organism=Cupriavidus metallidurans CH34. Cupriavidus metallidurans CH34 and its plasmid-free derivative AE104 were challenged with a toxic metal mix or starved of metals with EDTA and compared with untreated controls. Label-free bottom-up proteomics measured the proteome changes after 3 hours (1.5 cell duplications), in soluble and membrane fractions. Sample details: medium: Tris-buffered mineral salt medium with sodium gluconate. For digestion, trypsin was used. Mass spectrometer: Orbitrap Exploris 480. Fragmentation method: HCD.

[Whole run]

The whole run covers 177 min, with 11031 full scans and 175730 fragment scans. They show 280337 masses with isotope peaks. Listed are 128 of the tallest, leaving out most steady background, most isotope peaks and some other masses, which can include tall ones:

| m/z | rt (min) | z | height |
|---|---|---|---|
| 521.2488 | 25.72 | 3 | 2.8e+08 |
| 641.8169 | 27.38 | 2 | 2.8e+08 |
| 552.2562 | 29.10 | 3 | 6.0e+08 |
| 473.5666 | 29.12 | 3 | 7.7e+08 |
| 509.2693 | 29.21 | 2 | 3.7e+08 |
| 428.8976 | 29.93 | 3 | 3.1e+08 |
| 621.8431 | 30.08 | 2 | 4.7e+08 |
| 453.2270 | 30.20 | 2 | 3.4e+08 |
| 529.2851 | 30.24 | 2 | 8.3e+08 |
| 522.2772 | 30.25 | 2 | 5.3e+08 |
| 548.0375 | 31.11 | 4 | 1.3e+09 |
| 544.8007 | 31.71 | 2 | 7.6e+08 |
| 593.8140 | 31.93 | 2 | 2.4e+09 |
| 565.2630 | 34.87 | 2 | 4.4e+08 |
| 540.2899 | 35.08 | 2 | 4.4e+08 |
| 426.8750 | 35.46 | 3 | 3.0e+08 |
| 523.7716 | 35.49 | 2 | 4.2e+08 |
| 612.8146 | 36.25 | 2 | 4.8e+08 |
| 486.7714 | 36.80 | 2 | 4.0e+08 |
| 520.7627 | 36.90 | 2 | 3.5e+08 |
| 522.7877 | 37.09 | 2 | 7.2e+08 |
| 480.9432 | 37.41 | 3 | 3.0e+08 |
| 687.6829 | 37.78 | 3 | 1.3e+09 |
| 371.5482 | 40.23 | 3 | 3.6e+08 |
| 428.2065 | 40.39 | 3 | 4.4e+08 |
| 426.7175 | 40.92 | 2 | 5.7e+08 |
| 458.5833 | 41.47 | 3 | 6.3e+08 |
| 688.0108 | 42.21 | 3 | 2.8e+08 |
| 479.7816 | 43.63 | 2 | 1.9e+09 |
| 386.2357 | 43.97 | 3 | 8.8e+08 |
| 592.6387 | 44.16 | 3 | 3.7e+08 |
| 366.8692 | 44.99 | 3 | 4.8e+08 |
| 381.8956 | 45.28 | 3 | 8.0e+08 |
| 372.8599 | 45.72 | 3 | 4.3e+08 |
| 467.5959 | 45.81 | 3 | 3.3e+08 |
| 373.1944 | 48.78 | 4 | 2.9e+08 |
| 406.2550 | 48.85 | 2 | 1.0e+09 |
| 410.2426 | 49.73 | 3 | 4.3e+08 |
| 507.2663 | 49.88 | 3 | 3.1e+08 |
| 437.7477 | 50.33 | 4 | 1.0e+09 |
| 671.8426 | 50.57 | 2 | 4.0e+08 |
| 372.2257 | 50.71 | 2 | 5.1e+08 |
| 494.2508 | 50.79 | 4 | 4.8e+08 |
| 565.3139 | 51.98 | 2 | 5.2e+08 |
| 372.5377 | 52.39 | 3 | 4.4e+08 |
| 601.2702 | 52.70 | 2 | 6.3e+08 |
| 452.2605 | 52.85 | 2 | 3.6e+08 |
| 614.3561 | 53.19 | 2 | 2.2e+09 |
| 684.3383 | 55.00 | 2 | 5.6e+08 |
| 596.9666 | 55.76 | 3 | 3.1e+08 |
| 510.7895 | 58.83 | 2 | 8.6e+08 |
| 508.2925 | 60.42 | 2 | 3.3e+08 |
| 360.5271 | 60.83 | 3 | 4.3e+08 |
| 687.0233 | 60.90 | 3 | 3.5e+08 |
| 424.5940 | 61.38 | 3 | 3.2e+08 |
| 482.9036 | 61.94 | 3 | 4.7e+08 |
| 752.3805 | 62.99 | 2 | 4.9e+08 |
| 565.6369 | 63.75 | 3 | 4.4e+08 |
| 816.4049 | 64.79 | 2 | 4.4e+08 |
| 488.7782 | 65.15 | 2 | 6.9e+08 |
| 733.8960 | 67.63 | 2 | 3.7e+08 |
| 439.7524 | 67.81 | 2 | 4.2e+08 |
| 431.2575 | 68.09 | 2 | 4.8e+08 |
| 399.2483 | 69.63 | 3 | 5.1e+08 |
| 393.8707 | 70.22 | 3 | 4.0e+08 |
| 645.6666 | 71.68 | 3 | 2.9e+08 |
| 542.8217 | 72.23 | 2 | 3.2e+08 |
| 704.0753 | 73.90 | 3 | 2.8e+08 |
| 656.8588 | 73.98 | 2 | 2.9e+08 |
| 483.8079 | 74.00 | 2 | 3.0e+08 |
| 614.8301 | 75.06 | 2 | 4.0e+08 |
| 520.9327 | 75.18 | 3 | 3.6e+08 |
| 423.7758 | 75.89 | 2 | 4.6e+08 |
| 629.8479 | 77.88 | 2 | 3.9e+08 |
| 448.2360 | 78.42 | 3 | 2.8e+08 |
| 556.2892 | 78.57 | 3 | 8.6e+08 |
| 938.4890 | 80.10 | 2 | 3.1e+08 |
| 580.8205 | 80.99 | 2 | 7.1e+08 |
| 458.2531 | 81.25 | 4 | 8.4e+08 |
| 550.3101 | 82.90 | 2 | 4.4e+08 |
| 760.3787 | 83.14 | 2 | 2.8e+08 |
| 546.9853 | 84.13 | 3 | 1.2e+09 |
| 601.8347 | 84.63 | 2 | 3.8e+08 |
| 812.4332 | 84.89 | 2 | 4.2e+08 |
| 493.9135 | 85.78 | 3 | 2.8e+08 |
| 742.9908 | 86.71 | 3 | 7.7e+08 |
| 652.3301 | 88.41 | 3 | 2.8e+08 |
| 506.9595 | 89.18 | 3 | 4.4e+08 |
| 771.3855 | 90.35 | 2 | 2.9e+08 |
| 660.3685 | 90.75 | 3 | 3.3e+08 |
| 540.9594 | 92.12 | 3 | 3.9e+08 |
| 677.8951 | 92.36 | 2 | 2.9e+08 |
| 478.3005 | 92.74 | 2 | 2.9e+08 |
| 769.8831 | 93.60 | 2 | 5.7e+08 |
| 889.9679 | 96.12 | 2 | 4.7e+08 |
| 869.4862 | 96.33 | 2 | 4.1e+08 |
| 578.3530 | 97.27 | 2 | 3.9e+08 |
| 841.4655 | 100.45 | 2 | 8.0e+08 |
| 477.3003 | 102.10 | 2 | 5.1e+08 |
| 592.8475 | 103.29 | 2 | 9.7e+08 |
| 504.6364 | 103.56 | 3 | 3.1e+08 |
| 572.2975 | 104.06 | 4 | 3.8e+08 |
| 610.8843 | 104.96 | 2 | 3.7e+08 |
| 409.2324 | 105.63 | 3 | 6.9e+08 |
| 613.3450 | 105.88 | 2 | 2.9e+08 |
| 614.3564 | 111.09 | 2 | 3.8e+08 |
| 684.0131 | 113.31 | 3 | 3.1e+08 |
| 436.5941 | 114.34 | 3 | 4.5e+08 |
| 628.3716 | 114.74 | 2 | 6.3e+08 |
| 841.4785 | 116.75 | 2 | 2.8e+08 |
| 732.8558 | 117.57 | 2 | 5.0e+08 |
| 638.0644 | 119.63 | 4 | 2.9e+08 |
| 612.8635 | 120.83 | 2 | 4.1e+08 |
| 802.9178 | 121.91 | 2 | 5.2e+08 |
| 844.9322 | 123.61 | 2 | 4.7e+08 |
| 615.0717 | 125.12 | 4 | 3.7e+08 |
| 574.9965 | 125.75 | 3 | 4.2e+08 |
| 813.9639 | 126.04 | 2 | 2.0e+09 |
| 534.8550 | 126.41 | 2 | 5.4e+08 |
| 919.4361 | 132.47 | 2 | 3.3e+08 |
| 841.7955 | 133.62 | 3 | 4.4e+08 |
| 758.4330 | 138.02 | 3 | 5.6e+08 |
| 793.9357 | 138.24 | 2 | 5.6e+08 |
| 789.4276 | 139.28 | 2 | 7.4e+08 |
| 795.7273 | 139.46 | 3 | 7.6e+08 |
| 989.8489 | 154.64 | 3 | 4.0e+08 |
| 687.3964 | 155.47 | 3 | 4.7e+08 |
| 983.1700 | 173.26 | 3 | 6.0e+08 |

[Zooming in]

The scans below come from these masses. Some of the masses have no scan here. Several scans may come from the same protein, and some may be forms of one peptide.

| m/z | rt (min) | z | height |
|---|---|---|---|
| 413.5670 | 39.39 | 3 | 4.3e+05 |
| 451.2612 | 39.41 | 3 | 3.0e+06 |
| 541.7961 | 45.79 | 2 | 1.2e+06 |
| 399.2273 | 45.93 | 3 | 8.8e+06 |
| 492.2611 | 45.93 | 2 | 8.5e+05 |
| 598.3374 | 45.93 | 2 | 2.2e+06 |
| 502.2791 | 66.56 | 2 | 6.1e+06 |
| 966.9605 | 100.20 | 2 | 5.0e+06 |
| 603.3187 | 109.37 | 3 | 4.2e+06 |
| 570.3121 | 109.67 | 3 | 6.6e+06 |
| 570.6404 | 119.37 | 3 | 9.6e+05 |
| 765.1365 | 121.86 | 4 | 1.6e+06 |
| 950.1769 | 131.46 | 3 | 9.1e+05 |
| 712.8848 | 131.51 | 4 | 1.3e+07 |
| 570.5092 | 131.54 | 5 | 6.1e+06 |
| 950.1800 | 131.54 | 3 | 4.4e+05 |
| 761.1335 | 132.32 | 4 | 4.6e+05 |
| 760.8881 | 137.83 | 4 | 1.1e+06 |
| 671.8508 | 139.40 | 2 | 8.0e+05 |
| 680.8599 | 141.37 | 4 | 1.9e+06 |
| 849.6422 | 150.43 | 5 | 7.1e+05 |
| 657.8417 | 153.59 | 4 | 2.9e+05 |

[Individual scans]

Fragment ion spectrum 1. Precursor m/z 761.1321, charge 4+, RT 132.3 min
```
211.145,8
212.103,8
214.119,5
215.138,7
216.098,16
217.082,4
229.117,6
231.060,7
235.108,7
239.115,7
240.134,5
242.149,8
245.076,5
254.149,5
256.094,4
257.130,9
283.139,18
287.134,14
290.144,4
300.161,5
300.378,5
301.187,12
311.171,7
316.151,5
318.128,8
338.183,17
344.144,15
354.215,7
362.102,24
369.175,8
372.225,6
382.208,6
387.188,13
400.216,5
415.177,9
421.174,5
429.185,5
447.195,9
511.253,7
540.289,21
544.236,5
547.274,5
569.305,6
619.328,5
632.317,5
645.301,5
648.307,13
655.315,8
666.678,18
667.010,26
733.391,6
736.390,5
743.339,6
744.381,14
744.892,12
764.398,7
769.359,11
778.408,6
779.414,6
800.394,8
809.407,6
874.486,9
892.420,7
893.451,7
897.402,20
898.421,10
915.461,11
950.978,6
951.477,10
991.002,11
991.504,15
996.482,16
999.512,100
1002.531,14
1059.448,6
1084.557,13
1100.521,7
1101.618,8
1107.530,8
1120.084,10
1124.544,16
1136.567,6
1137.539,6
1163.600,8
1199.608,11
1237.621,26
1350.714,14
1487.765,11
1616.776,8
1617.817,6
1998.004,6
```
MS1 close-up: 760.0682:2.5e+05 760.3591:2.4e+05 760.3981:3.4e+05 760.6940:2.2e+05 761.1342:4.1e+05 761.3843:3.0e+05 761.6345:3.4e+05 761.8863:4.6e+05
Proposed sequence: GIMN[+0.9840]DIASAGIPANVEHLLQVQNDHLDR
Confidence: good, 90%
Also possible: none
From: Sulfate adenylyltransferase subunit 2 (cysD, Q1LJJ0)
Assigned peaks: {"216.10": "int SAG", "242.15": "int AGI", "283.14": "int PAN", "287.13": "int ASAG", "290.14": "y2", "344.14": "int N[+0.9840]DI", "362.10": "int MN[+0.9840]D", "382.21": "int PANV", "387.19": "int DIAS", "511.25": "int PANVE", "540.29": "y4", "619.33": "y10++", "645.30": "b6", "648.31": "int PANVEH", "655.32": "y5", "666.68": "y17+++", "667.01": "y17+++ isotope", "744.38": "y12++", "769.36": "y6", "800.39": "y13-NH3++", "897.40": "y7", "915.46": "y15++", "950.98": "y16++", "951.48": "y16++ isotope", "991.00": "y17-NH3++", "991.50": "y17-NH3++ isotope", "996.48": "y8", "999.51": "y17++", "1084.56": "y19++", "1107.53": "y9-NH3", "1120.08": "y20++", "1124.54": "y9", "1163.60": "y21++", "1237.62": "y10", "1350.71": "y11", "1487.77": "y12", "1998.00": "y17"}

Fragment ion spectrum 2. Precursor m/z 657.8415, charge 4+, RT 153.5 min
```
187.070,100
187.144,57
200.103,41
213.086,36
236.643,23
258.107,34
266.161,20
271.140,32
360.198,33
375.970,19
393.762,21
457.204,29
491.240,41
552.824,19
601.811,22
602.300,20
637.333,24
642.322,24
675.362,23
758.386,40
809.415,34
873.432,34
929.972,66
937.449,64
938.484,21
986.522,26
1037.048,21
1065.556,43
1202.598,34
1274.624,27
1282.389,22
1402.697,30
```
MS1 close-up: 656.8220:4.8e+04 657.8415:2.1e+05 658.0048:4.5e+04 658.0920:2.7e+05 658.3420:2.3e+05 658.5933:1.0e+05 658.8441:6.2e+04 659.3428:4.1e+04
Proposed sequence: N[+0.9840]AAQAVTLLETIEAHKFDALMGGAR
Confidence: good, 90%
Also possible: none
From: Sulfate adenylyltransferase subunit 2 (cysD, Q1LJJ0)
Assigned peaks: {"187.07": "b2", "200.10": "int AQ", "258.11": "b3", "266.16": "int HK", "271.14": "int AAQ", "360.20": "y4", "457.20": "b5", "491.24": "y5", "601.81": "y11++", "637.33": "y12++", "675.36": "y7", "758.39": "y14++", "873.43": "y16++", "929.97": "y17++", "937.45": "y9", "986.52": "y18++", "1037.05": "y19++", "1065.56": "y10", "1202.60": "y11", "1402.70": "y13"}

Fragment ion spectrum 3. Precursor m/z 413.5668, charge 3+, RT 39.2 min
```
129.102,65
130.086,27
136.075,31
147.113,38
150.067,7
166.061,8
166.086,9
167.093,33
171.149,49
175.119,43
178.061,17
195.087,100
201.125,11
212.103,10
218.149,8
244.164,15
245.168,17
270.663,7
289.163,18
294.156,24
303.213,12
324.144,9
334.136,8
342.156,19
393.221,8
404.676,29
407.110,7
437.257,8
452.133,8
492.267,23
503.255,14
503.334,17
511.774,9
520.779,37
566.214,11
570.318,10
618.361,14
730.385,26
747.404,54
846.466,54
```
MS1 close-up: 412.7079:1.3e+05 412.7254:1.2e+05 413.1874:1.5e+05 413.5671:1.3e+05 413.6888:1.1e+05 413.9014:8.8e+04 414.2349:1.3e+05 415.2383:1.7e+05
Proposed sequence: VVGHVEDSIKR
Confidence: firm, 99%
Also possible: none
From: Sulfate adenylyltransferase subunit 2 (cysD, Q1LJJ0)
Assigned peaks: {"171.15": "a2", "175.12": "y1", "294.16": "int VGH", "303.21": "y2", "393.22": "b4", "492.27": "y8++", "503.33": "y4", "511.77": "y9-H2O++", "520.78": "y9++", "570.32": "y10++", "618.36": "y5", "730.39": "y6-NH3", "747.40": "y6", "846.47": "y7"}

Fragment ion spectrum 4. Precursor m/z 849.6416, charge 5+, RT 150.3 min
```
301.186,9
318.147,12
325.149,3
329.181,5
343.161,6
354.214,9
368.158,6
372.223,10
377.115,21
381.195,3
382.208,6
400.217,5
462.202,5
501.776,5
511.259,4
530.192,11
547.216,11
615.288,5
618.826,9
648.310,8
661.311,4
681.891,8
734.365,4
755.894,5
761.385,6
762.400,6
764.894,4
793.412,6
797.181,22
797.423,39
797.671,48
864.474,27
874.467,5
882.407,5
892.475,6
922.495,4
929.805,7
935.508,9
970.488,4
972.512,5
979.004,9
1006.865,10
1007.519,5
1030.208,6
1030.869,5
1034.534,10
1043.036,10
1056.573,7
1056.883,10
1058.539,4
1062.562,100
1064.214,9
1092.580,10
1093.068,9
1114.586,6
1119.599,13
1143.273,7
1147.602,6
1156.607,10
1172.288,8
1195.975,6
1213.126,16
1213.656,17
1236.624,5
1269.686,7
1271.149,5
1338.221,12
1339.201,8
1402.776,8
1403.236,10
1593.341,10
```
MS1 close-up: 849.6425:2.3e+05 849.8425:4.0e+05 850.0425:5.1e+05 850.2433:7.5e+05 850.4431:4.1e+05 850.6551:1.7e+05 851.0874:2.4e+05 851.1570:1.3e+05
Proposed sequence: GIM[+15.9949]NDIASAGIPANVEHLLQVQNDHLDRLEAESIYIIR
Confidence: good, 90%
Also possible: none
From: Sulfate adenylyltransferase subunit 2 (cysD, Q1LJJ0)
Assigned peaks: {"318.15": "b3", "329.18": "int SAGI", "343.16": "int NDI", "377.12": "int M[+15.9949]ND", "382.21": "int PANV", "530.19": "b5-NH3", "547.22": "b5", "648.31": "int PANVEH", "681.89": "y11++", "864.47": "y14++", "892.48": "y22+++", "935.51": "y23+++", "970.49": "y16-NH3++", "979.00": "y16++", "1030.21": "y26+++", "1034.53": "y17-NH3++", "1043.04": "y17++", "1062.56": "y27+++", "1092.58": "y18++", "1147.60": "y19-H2O++", "1156.61": "y19++", "1213.13": "y20++", "1269.69": "y21++", "1338.22": "y22++", "1593.34": "y27++"}

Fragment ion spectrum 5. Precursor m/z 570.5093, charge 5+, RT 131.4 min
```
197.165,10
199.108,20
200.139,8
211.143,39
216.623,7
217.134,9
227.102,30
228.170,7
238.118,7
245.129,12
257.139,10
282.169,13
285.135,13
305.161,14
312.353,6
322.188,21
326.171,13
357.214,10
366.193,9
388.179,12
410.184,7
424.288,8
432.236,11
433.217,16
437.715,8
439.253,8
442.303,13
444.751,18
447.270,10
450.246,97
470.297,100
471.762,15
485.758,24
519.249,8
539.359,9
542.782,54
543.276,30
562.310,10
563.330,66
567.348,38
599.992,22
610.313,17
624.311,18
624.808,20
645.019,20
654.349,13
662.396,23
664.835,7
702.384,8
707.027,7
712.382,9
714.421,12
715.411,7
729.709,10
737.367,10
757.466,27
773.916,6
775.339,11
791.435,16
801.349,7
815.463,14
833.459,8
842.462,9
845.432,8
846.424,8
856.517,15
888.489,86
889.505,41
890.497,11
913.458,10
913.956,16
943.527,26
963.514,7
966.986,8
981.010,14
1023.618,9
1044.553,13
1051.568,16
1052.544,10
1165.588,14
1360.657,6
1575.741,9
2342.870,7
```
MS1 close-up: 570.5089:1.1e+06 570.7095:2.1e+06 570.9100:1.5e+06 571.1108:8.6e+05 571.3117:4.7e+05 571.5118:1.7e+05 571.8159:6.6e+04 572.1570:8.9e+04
Proposed sequence: KVELPFPLVHIDTGHNYPEVIQFR
Confidence: firm, 99%
Also possible: none
From: Sulfate adenylyltransferase subunit 2 (cysD, Q1LJJ0)
Assigned peaks: {"199.11": "int PE-CO", "211.14": "b2-NH3", "217.13": "int PF-CO", "227.10": "int PE", "228.17": "b2", "245.13": "int PF", "282.17": "y4++", "305.16": "y2-NH3", "322.19": "y2", "326.17": "int PEV", "357.21": "b3", "432.24": "y3-H2O", "433.22": "y3-NH3", "439.25": "int VELP", "442.30": "a4", "444.75": "y7++", "447.27": "int PLVH", "450.25": "y3", "470.30": "b4", "563.33": "y4", "567.35": "b5", "599.99": "b16+++", "654.35": "b17+++", "662.40": "y5", "712.38": "y18+++", "714.42": "b6", "729.71": "b19+++", "791.44": "y6", "833.46": "b15-H2O++", "842.46": "b15++", "888.49": "y7", "890.50": "b16-H2O++", "913.46": "y15++", "913.96": "y15++ isotope", "981.01": "b17++", "1023.62": "b9", "1051.57": "y8", "1165.59": "y9", "1575.74": "y13"}

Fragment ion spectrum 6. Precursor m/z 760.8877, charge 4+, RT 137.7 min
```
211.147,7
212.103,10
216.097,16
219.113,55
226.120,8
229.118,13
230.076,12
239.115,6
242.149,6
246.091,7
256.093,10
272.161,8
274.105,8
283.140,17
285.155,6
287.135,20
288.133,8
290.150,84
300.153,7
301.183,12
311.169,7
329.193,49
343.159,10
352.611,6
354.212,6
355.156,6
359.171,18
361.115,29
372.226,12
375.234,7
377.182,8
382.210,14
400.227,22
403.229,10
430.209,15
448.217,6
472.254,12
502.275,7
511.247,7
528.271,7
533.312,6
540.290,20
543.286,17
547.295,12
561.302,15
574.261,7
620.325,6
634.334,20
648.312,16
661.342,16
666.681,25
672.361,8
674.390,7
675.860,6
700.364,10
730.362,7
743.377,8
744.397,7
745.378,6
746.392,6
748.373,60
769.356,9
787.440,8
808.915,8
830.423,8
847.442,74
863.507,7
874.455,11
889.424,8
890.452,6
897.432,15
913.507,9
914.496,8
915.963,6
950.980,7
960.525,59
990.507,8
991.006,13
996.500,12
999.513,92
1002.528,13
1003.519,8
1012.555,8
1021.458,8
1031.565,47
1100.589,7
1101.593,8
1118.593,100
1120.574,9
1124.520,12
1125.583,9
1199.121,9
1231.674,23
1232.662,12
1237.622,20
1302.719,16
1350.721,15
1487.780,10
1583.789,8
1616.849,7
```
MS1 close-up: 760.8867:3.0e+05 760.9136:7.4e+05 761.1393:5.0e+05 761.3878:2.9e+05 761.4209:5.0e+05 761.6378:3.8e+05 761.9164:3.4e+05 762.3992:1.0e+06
Compared with scan 1, the neutral mass is about 0.98 Da lighter. Shared peaks include that scan's y8, y10, y11, y12, y12++, y16++, y17++ and y17+++.
Proposed sequence: GIMNDIASAGIPANVEHLLQVQNDHLDR
Confidence: firm, 99%
Also possible: none
From: Sulfate adenylyltransferase subunit 2 (cysD, Q1LJJ0)
Assigned peaks: {"216.10": "int SAG", "219.11": "y5+++", "242.15": "int AGI", "272.16": "int IAS", "283.14": "int PAN", "287.14": "int ASAG", "290.15": "y2", "382.21": "int PANV", "403.23": "y3", "540.29": "y4", "634.33": "y16+++", "648.31": "int PANVEH", "666.68": "y17+++", "675.86": "y11++", "744.40": "y12++", "769.36": "y6", "808.92": "y13++", "897.43": "y7", "950.98": "y16++", "990.51": "y17-H2O++", "991.01": "y17-NH3++", "996.50": "y8", "999.51": "y17++", "1199.12": "y22++", "1237.62": "y10", "1350.72": "y11", "1487.78": "y12", "1616.85": "y13"}

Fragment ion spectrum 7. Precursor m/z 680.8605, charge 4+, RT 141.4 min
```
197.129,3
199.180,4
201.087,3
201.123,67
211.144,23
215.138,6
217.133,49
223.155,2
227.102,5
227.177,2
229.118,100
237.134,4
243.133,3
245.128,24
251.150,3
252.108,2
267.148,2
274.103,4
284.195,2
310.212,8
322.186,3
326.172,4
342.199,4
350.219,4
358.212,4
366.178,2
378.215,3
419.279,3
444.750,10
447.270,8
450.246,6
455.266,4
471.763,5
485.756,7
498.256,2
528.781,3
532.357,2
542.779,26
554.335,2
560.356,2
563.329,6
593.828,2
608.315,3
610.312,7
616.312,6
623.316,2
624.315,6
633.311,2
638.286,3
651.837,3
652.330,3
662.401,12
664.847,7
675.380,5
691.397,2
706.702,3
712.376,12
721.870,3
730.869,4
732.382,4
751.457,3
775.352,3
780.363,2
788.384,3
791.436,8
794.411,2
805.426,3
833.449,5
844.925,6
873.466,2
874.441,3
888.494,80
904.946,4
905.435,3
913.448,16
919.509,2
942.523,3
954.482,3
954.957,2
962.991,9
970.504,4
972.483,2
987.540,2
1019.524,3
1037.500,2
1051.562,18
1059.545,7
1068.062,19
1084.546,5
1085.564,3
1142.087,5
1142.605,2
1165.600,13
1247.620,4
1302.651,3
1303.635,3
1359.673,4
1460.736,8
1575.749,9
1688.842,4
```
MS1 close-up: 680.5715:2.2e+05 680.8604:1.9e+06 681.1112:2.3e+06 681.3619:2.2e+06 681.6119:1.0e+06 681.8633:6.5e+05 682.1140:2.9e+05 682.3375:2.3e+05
Against scan 5, the neutral mass is about 128.10 Da lighter. The peaks in common include that scan's y6, y7, y7++, y8, y9, y13, y15++ and y18+++. Moved by the same mass: scan 5's b3 to 229.12 (b2 here), b4 to 342.20 (b3 here).
Proposed sequence: VELPFPLVHIDTGHNYPEVIQFR
Confidence: firm, 99%
Also possible: none
From: Sulfate adenylyltransferase subunit 2 (cysD, Q1LJJ0)
Assigned peaks: {"201.12": "a2", "211.14": "int LP", "215.14": "int EL-CO", "217.13": "int PF-CO", "223.16": "int HI-CO", "227.10": "int PE", "229.12": "b2", "237.13": "int VH", "243.13": "int EL", "245.13": "int PF", "251.15": "int HI", "252.11": "int HN", "274.10": "int DTG", "310.21": "int PLV", "322.19": "y2", "326.17": "int PEV", "342.20": "b3", "350.22": "int LVH", "358.21": "int LPF", "366.18": "int HID", "444.75": "y7++", "447.27": "int PLVH", "450.25": "y3", "455.27": "int LPFP", "554.34": "int PFPLV", "560.36": "int PLVHI", "563.33": "y4", "651.84": "y10++", "662.40": "y5", "675.38": "int PLVHID", "691.40": "int PFPLVH", "712.38": "y18+++", "721.87": "y12-H2O++", "730.87": "y12++", "788.38": "y13++", "791.44": "y6", "844.93": "y14++", "874.44": "y22+++", "888.49": "y7", "904.95": "y15-NH3++", "913.45": "y15++", "954.48": "y16-NH3++", "962.99": "y16++", "1019.52": "y17++", "1051.56": "y8", "1059.55": "y18-NH3++", "1068.06": "y18++", "1165.60": "y9", "1302.65": "y10", "1359.67": "y11", "1460.74": "y12", "1575.75": "y13", "1688.84": "y14"}

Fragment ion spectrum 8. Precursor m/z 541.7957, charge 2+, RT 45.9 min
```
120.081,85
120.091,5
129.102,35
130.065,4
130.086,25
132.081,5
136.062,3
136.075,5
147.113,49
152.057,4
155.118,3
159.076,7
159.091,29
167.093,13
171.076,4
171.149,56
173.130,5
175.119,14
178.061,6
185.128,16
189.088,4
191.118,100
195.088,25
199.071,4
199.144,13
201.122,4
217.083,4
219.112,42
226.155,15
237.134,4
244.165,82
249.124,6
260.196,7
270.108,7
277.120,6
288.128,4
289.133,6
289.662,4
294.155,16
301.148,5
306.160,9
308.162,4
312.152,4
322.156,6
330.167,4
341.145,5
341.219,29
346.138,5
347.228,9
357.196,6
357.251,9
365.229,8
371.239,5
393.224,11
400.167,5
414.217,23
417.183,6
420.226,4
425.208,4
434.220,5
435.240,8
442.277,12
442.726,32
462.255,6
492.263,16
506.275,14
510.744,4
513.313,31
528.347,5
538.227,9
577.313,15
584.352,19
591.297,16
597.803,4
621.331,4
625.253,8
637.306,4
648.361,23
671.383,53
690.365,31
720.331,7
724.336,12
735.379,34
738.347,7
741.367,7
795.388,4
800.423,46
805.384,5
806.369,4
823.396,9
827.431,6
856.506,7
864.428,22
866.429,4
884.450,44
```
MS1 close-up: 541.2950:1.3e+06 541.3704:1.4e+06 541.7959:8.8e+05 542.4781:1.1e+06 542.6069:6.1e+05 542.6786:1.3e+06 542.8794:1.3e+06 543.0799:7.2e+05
Compared with scan 3, this peptide measures about 156.10 Da lighter. Shared peaks include that scan's b4. Moved by the same mass: that scan's y2 to 147.11 (y1 here), y4 to 347.23 (y3 here), y5 to 462.26 (y4 here), y6 to 591.30 (y5 here), y7 to 690.37 (y6 here).
Proposed sequence: VVGHVEDSIK
Confidence: firm, 99%
Also possible: none
From: Sulfate adenylyltransferase subunit 2 (cysD, Q1LJJ0)
Assigned peaks: {"129.10": "y1-H2O", "130.09": "y1-NH3", "147.11": "y1", "171.15": "a2", "199.14": "b2", "260.20": "y2", "294.16": "int VGH", "347.23": "y3", "365.23": "a4", "393.22": "b4", "414.22": "y7++", "442.73": "y8++", "462.26": "y4", "492.26": "y9++", "591.30": "y5", "621.33": "b6", "690.37": "y6", "805.38": "b8-H2O", "823.40": "b8", "827.43": "y7", "866.43": "y8-H2O", "884.45": "y8"}

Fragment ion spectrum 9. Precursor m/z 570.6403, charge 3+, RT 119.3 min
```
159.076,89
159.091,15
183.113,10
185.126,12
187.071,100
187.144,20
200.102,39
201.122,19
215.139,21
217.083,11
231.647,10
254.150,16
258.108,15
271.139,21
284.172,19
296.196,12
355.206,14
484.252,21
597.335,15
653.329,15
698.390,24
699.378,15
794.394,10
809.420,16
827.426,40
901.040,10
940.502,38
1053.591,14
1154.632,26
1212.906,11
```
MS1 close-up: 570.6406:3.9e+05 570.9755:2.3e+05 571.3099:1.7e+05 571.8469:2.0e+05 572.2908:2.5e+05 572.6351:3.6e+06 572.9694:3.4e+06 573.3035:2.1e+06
Relative to scan 2, the neutral mass is about 918.44 Da lighter. The peaks in common include that scan's b2 and b3. Moved by the same mass: scan 2's y13 to 484.25 (y4 here).
Proposed sequence: N[+0.9840]AAQAVTLLETIEAHK
Confidence: good, 90%
Also possible: none
From: Sulfate adenylyltransferase subunit 2 (cysD, Q1LJJ0)
Assigned peaks: {"159.08": "a2", "183.11": "int VT-H2O", "187.07": "b2", "187.14": "int TL-CO", "200.10": "int AQ", "201.12": "int VT", "215.14": "int TL", "258.11": "b3", "271.14": "int AAQ", "284.17": "y2", "355.21": "y3", "484.25": "y4", "597.34": "y5", "698.39": "y6", "809.42": "y7-H2O", "827.43": "y7", "940.50": "y8", "1053.59": "y9", "1154.63": "y10"}

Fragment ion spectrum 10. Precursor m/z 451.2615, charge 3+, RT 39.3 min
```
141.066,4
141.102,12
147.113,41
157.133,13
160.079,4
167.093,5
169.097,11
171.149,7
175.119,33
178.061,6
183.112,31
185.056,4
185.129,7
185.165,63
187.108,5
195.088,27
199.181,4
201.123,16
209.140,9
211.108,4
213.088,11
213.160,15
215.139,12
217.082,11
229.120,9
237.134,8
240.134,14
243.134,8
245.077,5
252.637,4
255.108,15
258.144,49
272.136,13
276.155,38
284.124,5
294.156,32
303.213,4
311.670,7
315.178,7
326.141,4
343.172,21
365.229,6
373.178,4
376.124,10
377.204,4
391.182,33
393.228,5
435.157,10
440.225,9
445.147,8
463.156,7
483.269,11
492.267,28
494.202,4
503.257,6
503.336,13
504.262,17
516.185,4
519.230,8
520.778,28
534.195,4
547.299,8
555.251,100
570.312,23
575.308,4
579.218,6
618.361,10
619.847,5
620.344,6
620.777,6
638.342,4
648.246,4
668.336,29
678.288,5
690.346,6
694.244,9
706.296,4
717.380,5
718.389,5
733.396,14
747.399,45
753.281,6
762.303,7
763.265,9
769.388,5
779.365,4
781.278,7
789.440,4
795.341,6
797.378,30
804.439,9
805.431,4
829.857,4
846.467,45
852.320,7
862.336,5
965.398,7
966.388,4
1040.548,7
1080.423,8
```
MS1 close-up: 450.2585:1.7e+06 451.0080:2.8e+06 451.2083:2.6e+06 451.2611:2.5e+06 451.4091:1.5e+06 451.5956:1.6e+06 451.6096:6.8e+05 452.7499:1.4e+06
Compared with scan 3, the neutral mass is about 113.08 Da heavier. The two peak together, so the shorter may have broken off the longer in the ion source. Shared peaks include scan 3's y1, y2, y5, y6, y7, y8++, y9++ and y10++.
Proposed sequence: LVVGHVEDSIKR
Confidence: firm, 99%
Also possible: none
From: Sulfate adenylyltransferase subunit 2 (cysD, Q1LJJ0)
Assigned peaks: {"175.12": "y1", "185.17": "a2", "213.16": "b2", "294.16": "int VGH", "303.21": "y2", "393.23": "int VVGH", "492.27": "y8++", "520.78": "y9++", "570.31": "y10++", "618.36": "y5", "619.85": "y11++", "620.34": "y11++ isotope", "747.40": "y6", "846.47": "y7", "1040.55": "y9"}

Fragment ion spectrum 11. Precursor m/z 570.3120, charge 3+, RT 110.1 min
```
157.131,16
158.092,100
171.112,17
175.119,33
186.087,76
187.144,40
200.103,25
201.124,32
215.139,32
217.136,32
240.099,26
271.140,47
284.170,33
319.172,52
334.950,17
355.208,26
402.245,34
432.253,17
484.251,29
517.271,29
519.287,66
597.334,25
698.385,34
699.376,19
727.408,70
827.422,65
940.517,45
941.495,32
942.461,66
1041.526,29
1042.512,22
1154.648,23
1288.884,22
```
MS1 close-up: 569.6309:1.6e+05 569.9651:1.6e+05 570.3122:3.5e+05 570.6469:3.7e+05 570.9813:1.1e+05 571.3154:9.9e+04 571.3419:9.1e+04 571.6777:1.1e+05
Relative to scan 9, this peptide measures about 0.98 Da lighter. The peaks in common include that scan's y2, y3, y4, y5, y6, y7, y8 and y10. Moved by the same mass: that scan's b2 to 186.09.
Proposed sequence: NAAQAVTLLETIEAHK
Confidence: firm, 99%
Also possible: none
From: Sulfate adenylyltransferase subunit 2 (cysD, Q1LJJ0)
Assigned peaks: {"158.09": "a2", "186.09": "b2", "240.10": "b3-NH3", "271.14": "int AAQ", "284.17": "y2", "355.21": "y3", "484.25": "y4", "597.33": "y5", "698.39": "y6", "827.42": "y7", "940.52": "y8", "1154.65": "y10"}

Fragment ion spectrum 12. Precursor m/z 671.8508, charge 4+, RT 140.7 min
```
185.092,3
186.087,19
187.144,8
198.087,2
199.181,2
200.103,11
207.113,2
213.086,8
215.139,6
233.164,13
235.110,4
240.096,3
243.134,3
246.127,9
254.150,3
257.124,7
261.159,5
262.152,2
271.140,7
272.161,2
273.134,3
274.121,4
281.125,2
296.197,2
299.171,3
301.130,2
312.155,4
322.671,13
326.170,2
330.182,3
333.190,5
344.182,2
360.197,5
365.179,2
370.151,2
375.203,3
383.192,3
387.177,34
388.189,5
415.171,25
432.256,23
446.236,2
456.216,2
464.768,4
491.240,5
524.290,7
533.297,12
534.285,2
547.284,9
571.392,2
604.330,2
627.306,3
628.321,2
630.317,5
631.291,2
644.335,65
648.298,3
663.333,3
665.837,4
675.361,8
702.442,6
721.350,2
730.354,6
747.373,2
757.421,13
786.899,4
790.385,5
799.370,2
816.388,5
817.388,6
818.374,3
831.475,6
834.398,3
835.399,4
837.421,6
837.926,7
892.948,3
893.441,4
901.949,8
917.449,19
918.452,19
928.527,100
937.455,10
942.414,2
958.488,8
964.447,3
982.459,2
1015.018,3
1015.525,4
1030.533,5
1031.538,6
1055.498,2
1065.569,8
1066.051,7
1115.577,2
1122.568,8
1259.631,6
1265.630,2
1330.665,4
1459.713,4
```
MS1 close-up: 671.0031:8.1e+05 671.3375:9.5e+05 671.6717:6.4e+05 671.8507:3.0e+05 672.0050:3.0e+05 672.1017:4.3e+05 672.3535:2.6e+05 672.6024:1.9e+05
Against scan 2, this peptide measures about 56.04 Da heavier. The peaks in common include scan 2's y4, y5, y7 and y9.
Proposed sequence: NAAQAVTLLETIEAHK[+57.0215]FDALMGGAR
Confidence: good, 85%
Also possible: none
From: Sulfate adenylyltransferase subunit 2 (cysD, Q1LJJ0)
Assigned peaks: {"186.09": "b2", "240.10": "b3-NH3", "246.13": "y5++", "254.15": "int AVT-H2O", "257.12": "b3", "271.14": "int AAQ", "272.16": "int AVT", "299.17": "int QAV", "326.17": "int LET-H2O", "344.18": "int LET", "360.20": "y4", "387.18": "y8-NH3++", "456.22": "b5", "491.24": "y5", "604.33": "y6", "630.32": "y11++", "665.84": "y12++", "675.36": "y7", "721.35": "y13-H2O++", "730.35": "y13++", "786.90": "y14++", "790.39": "y8", "837.42": "y15++", "837.93": "y15++ isotope", "892.95": "y16-H2O++", "893.44": "y16-NH3++", "901.95": "y16++", "937.46": "y9", "958.49": "y17++", "1015.02": "y18++", "1015.53": "y18++ isotope", "1065.57": "y19++", "1122.57": "y10", "1259.63": "y11", "1330.67": "y12", "1459.71": "y13"}

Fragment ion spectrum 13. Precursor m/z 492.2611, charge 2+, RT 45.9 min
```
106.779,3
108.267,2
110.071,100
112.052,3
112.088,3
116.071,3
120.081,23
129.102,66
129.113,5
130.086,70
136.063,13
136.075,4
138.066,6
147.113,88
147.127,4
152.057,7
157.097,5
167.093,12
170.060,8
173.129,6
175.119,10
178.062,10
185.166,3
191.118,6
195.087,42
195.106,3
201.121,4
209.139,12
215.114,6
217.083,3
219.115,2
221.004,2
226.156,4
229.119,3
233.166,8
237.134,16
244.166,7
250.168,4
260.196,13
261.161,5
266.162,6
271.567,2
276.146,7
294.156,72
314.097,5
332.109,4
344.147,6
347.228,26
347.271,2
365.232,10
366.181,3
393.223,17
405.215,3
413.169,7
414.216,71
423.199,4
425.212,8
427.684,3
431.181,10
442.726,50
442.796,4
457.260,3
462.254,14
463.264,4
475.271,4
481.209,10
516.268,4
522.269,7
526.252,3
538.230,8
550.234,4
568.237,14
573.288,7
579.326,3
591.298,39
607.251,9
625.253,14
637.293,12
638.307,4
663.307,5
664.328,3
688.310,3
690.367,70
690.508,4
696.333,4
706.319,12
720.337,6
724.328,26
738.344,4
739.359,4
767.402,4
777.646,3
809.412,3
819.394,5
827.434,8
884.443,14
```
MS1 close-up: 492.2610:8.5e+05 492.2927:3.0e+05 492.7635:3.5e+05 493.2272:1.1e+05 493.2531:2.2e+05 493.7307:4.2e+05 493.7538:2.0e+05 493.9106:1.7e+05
Compared with scan 8, this peptide measures about 99.07 Da lighter. Recurring here: scan 8's y2, y3, y4, y5, y6, y7++, y8 and y8++. Moved by the same mass: scan 8's b4 to 294.16 (b3 here), b6 to 522.27 (b5 here), b8 to 724.33 (b7 here).
Proposed sequence: VGHVEDSIK
Confidence: firm, 99%
Also possible: none
From: Sulfate adenylyltransferase subunit 2 (cysD, Q1LJJ0)
Assigned peaks: {"110.07": "imm(H)", "129.10": "a2", "130.09": "y1-NH3", "147.11": "y1", "157.10": "b2", "167.09": "int GH-CO", "173.13": "int SI-CO", "195.09": "int GH", "201.12": "int SI", "209.14": "int HV-CO", "229.12": "int VE", "237.13": "int HV", "260.20": "y2", "266.16": "a3", "276.15": "b3-H2O", "294.16": "b3", "314.10": "int EDS-H2O", "332.11": "int EDS", "344.15": "int VED", "347.23": "y3", "365.23": "a4", "393.22": "b4", "405.22": "y7-H2O++", "414.22": "y7++", "423.20": "int GHVE", "442.73": "y8++", "462.25": "y4", "522.27": "b5", "573.29": "y5-H2O", "591.30": "y5", "637.29": "b6", "690.37": "y6", "696.33": "a7", "706.32": "b7-H2O", "724.33": "b7", "809.41": "y7-H2O", "819.39": "b8-H2O", "884.44": "y8"}

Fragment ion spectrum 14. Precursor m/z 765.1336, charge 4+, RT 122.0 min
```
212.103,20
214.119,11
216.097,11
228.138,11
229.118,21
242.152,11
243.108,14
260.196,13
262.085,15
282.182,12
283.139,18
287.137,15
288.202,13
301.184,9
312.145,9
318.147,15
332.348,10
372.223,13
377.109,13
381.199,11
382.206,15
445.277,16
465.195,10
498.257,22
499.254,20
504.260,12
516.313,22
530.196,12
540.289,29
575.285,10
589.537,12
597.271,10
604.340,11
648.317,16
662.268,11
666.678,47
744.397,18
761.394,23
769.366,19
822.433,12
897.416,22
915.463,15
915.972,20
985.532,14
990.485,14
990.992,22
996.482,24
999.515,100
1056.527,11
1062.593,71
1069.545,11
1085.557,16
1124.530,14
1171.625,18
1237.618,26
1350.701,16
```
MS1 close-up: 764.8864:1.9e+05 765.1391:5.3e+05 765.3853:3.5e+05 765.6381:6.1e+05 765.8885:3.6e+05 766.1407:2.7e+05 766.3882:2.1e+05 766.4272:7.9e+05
Relative to scan 1, this peptide measures about 16.01 Da heavier. Recurring here: scan 1's y8, y9, y10, y11, y12++, y15++, y17++ and y17+++.
Proposed sequence: GIM[+15.9949]N[+0.9840]DIASAGIPANVEHLLQVQNDHLDR
Confidence: tentative, 55%
Also possible: GIM[+15.9949]NDIASAGIPANVEHLLQVQNDHLDR isolated at M+1 (speculative, 35%)
The 1 Da shift has two readings: isotope or deamidation.
From: Sulfate adenylyltransferase subunit 2 (cysD, Q1LJJ0)
Assigned peaks (best match): {"216.10": "int SAG", "242.15": "int AGI", "282.18": "int IPA", "283.14": "int PAN", "287.14": "int ASAG", "318.15": "b3", "382.21": "int PANV", "530.20": "b5-H2O", "540.29": "y4", "666.68": "y17+++", "744.40": "y12++", "769.37": "y6", "897.42": "y7", "915.46": "y15++", "915.97": "y15++ isotope", "990.99": "y17-NH3++", "996.48": "y8", "999.52": "y17++", "1124.53": "y9", "1237.62": "y10", "1350.70": "y11"}

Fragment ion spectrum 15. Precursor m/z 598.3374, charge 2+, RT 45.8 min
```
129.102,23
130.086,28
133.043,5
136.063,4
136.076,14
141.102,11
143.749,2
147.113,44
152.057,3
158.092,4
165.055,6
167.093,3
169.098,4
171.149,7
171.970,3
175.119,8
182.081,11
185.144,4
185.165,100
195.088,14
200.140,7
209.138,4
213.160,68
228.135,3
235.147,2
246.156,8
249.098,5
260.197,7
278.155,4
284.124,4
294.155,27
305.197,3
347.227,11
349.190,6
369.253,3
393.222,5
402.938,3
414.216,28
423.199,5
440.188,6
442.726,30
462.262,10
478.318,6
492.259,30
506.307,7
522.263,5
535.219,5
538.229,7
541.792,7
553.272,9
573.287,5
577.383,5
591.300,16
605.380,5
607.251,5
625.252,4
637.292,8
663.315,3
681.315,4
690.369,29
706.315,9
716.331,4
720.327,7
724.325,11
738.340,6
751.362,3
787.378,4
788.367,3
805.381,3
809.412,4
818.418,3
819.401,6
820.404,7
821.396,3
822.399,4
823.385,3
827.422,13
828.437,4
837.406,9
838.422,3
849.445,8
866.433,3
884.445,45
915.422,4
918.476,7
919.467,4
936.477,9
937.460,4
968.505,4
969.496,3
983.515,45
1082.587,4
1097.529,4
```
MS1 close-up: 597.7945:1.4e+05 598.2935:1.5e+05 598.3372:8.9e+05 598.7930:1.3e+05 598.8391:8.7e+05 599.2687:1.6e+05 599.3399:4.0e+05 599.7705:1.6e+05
Against scan 8, this peptide measures about 113.08 Da heavier. The peaks in common include that scan's y4, y5, y6, y7, y7++, y8, y8++ and y9++. Shifted by that mass: that scan's b4 to 506.31 (b5 here), b8 to 936.48 (b9 here).
Proposed sequence: LVVGHVEDSIK
Confidence: firm, 99%
Also possible: none
From: Sulfate adenylyltransferase subunit 2 (cysD, Q1LJJ0)
Assigned peaks: {"129.10": "y1-H2O", "130.09": "y1-NH3", "147.11": "y1", "167.09": "int GH-CO", "185.17": "a2", "195.09": "int GH", "213.16": "b2", "260.20": "y2", "294.16": "int VGH", "347.23": "y3", "369.25": "b4", "393.22": "int VVGH", "414.22": "y7++", "423.20": "int GHVE", "442.73": "y8++", "462.26": "y4", "492.26": "y9++", "506.31": "b5", "541.79": "y10++", "573.29": "y5-H2O", "577.38": "a6", "591.30": "y5", "605.38": "b6", "690.37": "y6", "809.41": "y7-H2O", "827.42": "y7", "849.45": "b8", "866.43": "y8-H2O", "884.45": "y8", "918.48": "b9-H2O", "936.48": "b9", "983.52": "y9", "1082.59": "y10"}

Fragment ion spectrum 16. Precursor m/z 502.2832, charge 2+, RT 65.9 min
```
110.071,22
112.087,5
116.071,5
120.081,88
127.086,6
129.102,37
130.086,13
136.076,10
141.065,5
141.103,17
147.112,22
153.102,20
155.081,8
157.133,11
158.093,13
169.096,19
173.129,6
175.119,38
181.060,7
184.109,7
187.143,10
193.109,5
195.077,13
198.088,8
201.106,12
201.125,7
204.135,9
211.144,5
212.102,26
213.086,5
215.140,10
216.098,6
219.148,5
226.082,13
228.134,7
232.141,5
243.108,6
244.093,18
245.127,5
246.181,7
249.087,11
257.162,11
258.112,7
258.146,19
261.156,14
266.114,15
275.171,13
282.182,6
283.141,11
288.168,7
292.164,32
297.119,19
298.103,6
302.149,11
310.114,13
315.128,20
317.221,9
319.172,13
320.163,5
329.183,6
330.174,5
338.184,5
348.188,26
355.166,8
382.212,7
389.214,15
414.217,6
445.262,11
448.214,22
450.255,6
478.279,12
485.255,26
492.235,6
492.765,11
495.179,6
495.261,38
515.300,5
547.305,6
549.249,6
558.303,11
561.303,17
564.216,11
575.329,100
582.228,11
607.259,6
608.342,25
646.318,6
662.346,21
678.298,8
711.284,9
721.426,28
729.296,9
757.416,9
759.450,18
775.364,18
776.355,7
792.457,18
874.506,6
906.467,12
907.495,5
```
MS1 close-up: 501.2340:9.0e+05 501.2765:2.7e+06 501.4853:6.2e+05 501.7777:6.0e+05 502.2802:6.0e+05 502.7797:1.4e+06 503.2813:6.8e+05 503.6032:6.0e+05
Proposed sequence: NPALLFSGGK
Confidence: firm, 99%
Also possible: none
From: Sulfate adenylyltransferase subunit 2 (cysD, Q1LJJ0)
Assigned peaks: {"120.08": "imm(F)", "129.10": "y1-H2O", "130.09": "y1-NH3", "147.11": "y1", "184.11": "a2", "195.08": "b2-NH3", "204.14": "y2", "212.10": "b2", "261.16": "y3", "266.11": "b3-NH3", "282.18": "int PAL", "283.14": "b3", "330.17": "y4-H2O", "348.19": "y4", "445.26": "y9++", "495.26": "y5", "608.34": "y6", "721.43": "y7", "792.46": "y8"}

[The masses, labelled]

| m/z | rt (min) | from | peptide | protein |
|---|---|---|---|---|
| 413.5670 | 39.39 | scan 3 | VVGHVEDSIKR | cysD |
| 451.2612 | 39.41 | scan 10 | LVVGHVEDSIKR | cysD |
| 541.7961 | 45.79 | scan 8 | VVGHVEDSIK | cysD |
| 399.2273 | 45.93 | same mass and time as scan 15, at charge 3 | LVVGHVEDSIK | cysD |
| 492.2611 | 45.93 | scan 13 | VGHVEDSIK | cysD |
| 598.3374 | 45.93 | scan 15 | LVVGHVEDSIK | cysD |
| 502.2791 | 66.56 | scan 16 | NPALLFSGGK | cysD |
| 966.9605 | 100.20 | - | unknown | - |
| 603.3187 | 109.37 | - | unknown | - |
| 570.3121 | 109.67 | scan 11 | NAAQAVTLLETIEAHK | cysD |
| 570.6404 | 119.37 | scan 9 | N[+0.9840]AAQAVTLLETIEAHK | cysD |
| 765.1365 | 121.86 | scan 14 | GIM[+15.9949]N[+0.9840]DIASAGIPANVEHLLQVQNDHLDR (uncertain) | cysD |
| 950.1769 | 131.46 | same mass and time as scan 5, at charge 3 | KVELPFPLVHIDTGHNYPEVIQFR | cysD |
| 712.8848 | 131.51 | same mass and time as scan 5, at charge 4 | KVELPFPLVHIDTGHNYPEVIQFR | cysD |
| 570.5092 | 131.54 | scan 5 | KVELPFPLVHIDTGHNYPEVIQFR | cysD |
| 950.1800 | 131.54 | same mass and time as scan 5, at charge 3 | KVELPFPLVHIDTGHNYPEVIQFR | cysD |
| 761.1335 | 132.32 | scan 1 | GIMN[+0.9840]DIASAGIPANVEHLLQVQNDHLDR | cysD |
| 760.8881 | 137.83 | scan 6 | GIMNDIASAGIPANVEHLLQVQNDHLDR | cysD |
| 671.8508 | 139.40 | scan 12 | NAAQAVTLLETIEAHK[+57.0215]FDALMGGAR | cysD |
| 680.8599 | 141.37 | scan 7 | VELPFPLVHIDTGHNYPEVIQFR | cysD |
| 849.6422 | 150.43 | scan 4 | GIM[+15.9949]NDIASAGIPANVEHLLQVQNDHLDRLEAESIYIIR | cysD |
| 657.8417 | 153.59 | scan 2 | N[+0.9840]AAQAVTLLETIEAHKFDALMGGAR | cysD |

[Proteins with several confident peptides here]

- Scans 1, 2, 3, 4, 5, 6, 7, 8, 9, 10, 11, 12, 13, 14, 15 and 16: 12 peptides of Sulfate adenylyltransferase subunit 2 (cysD, Q1LJJ0). These scans cover residues 2-39, 47-56, 75-98, 109-120 and 133-157 of its 323 residues.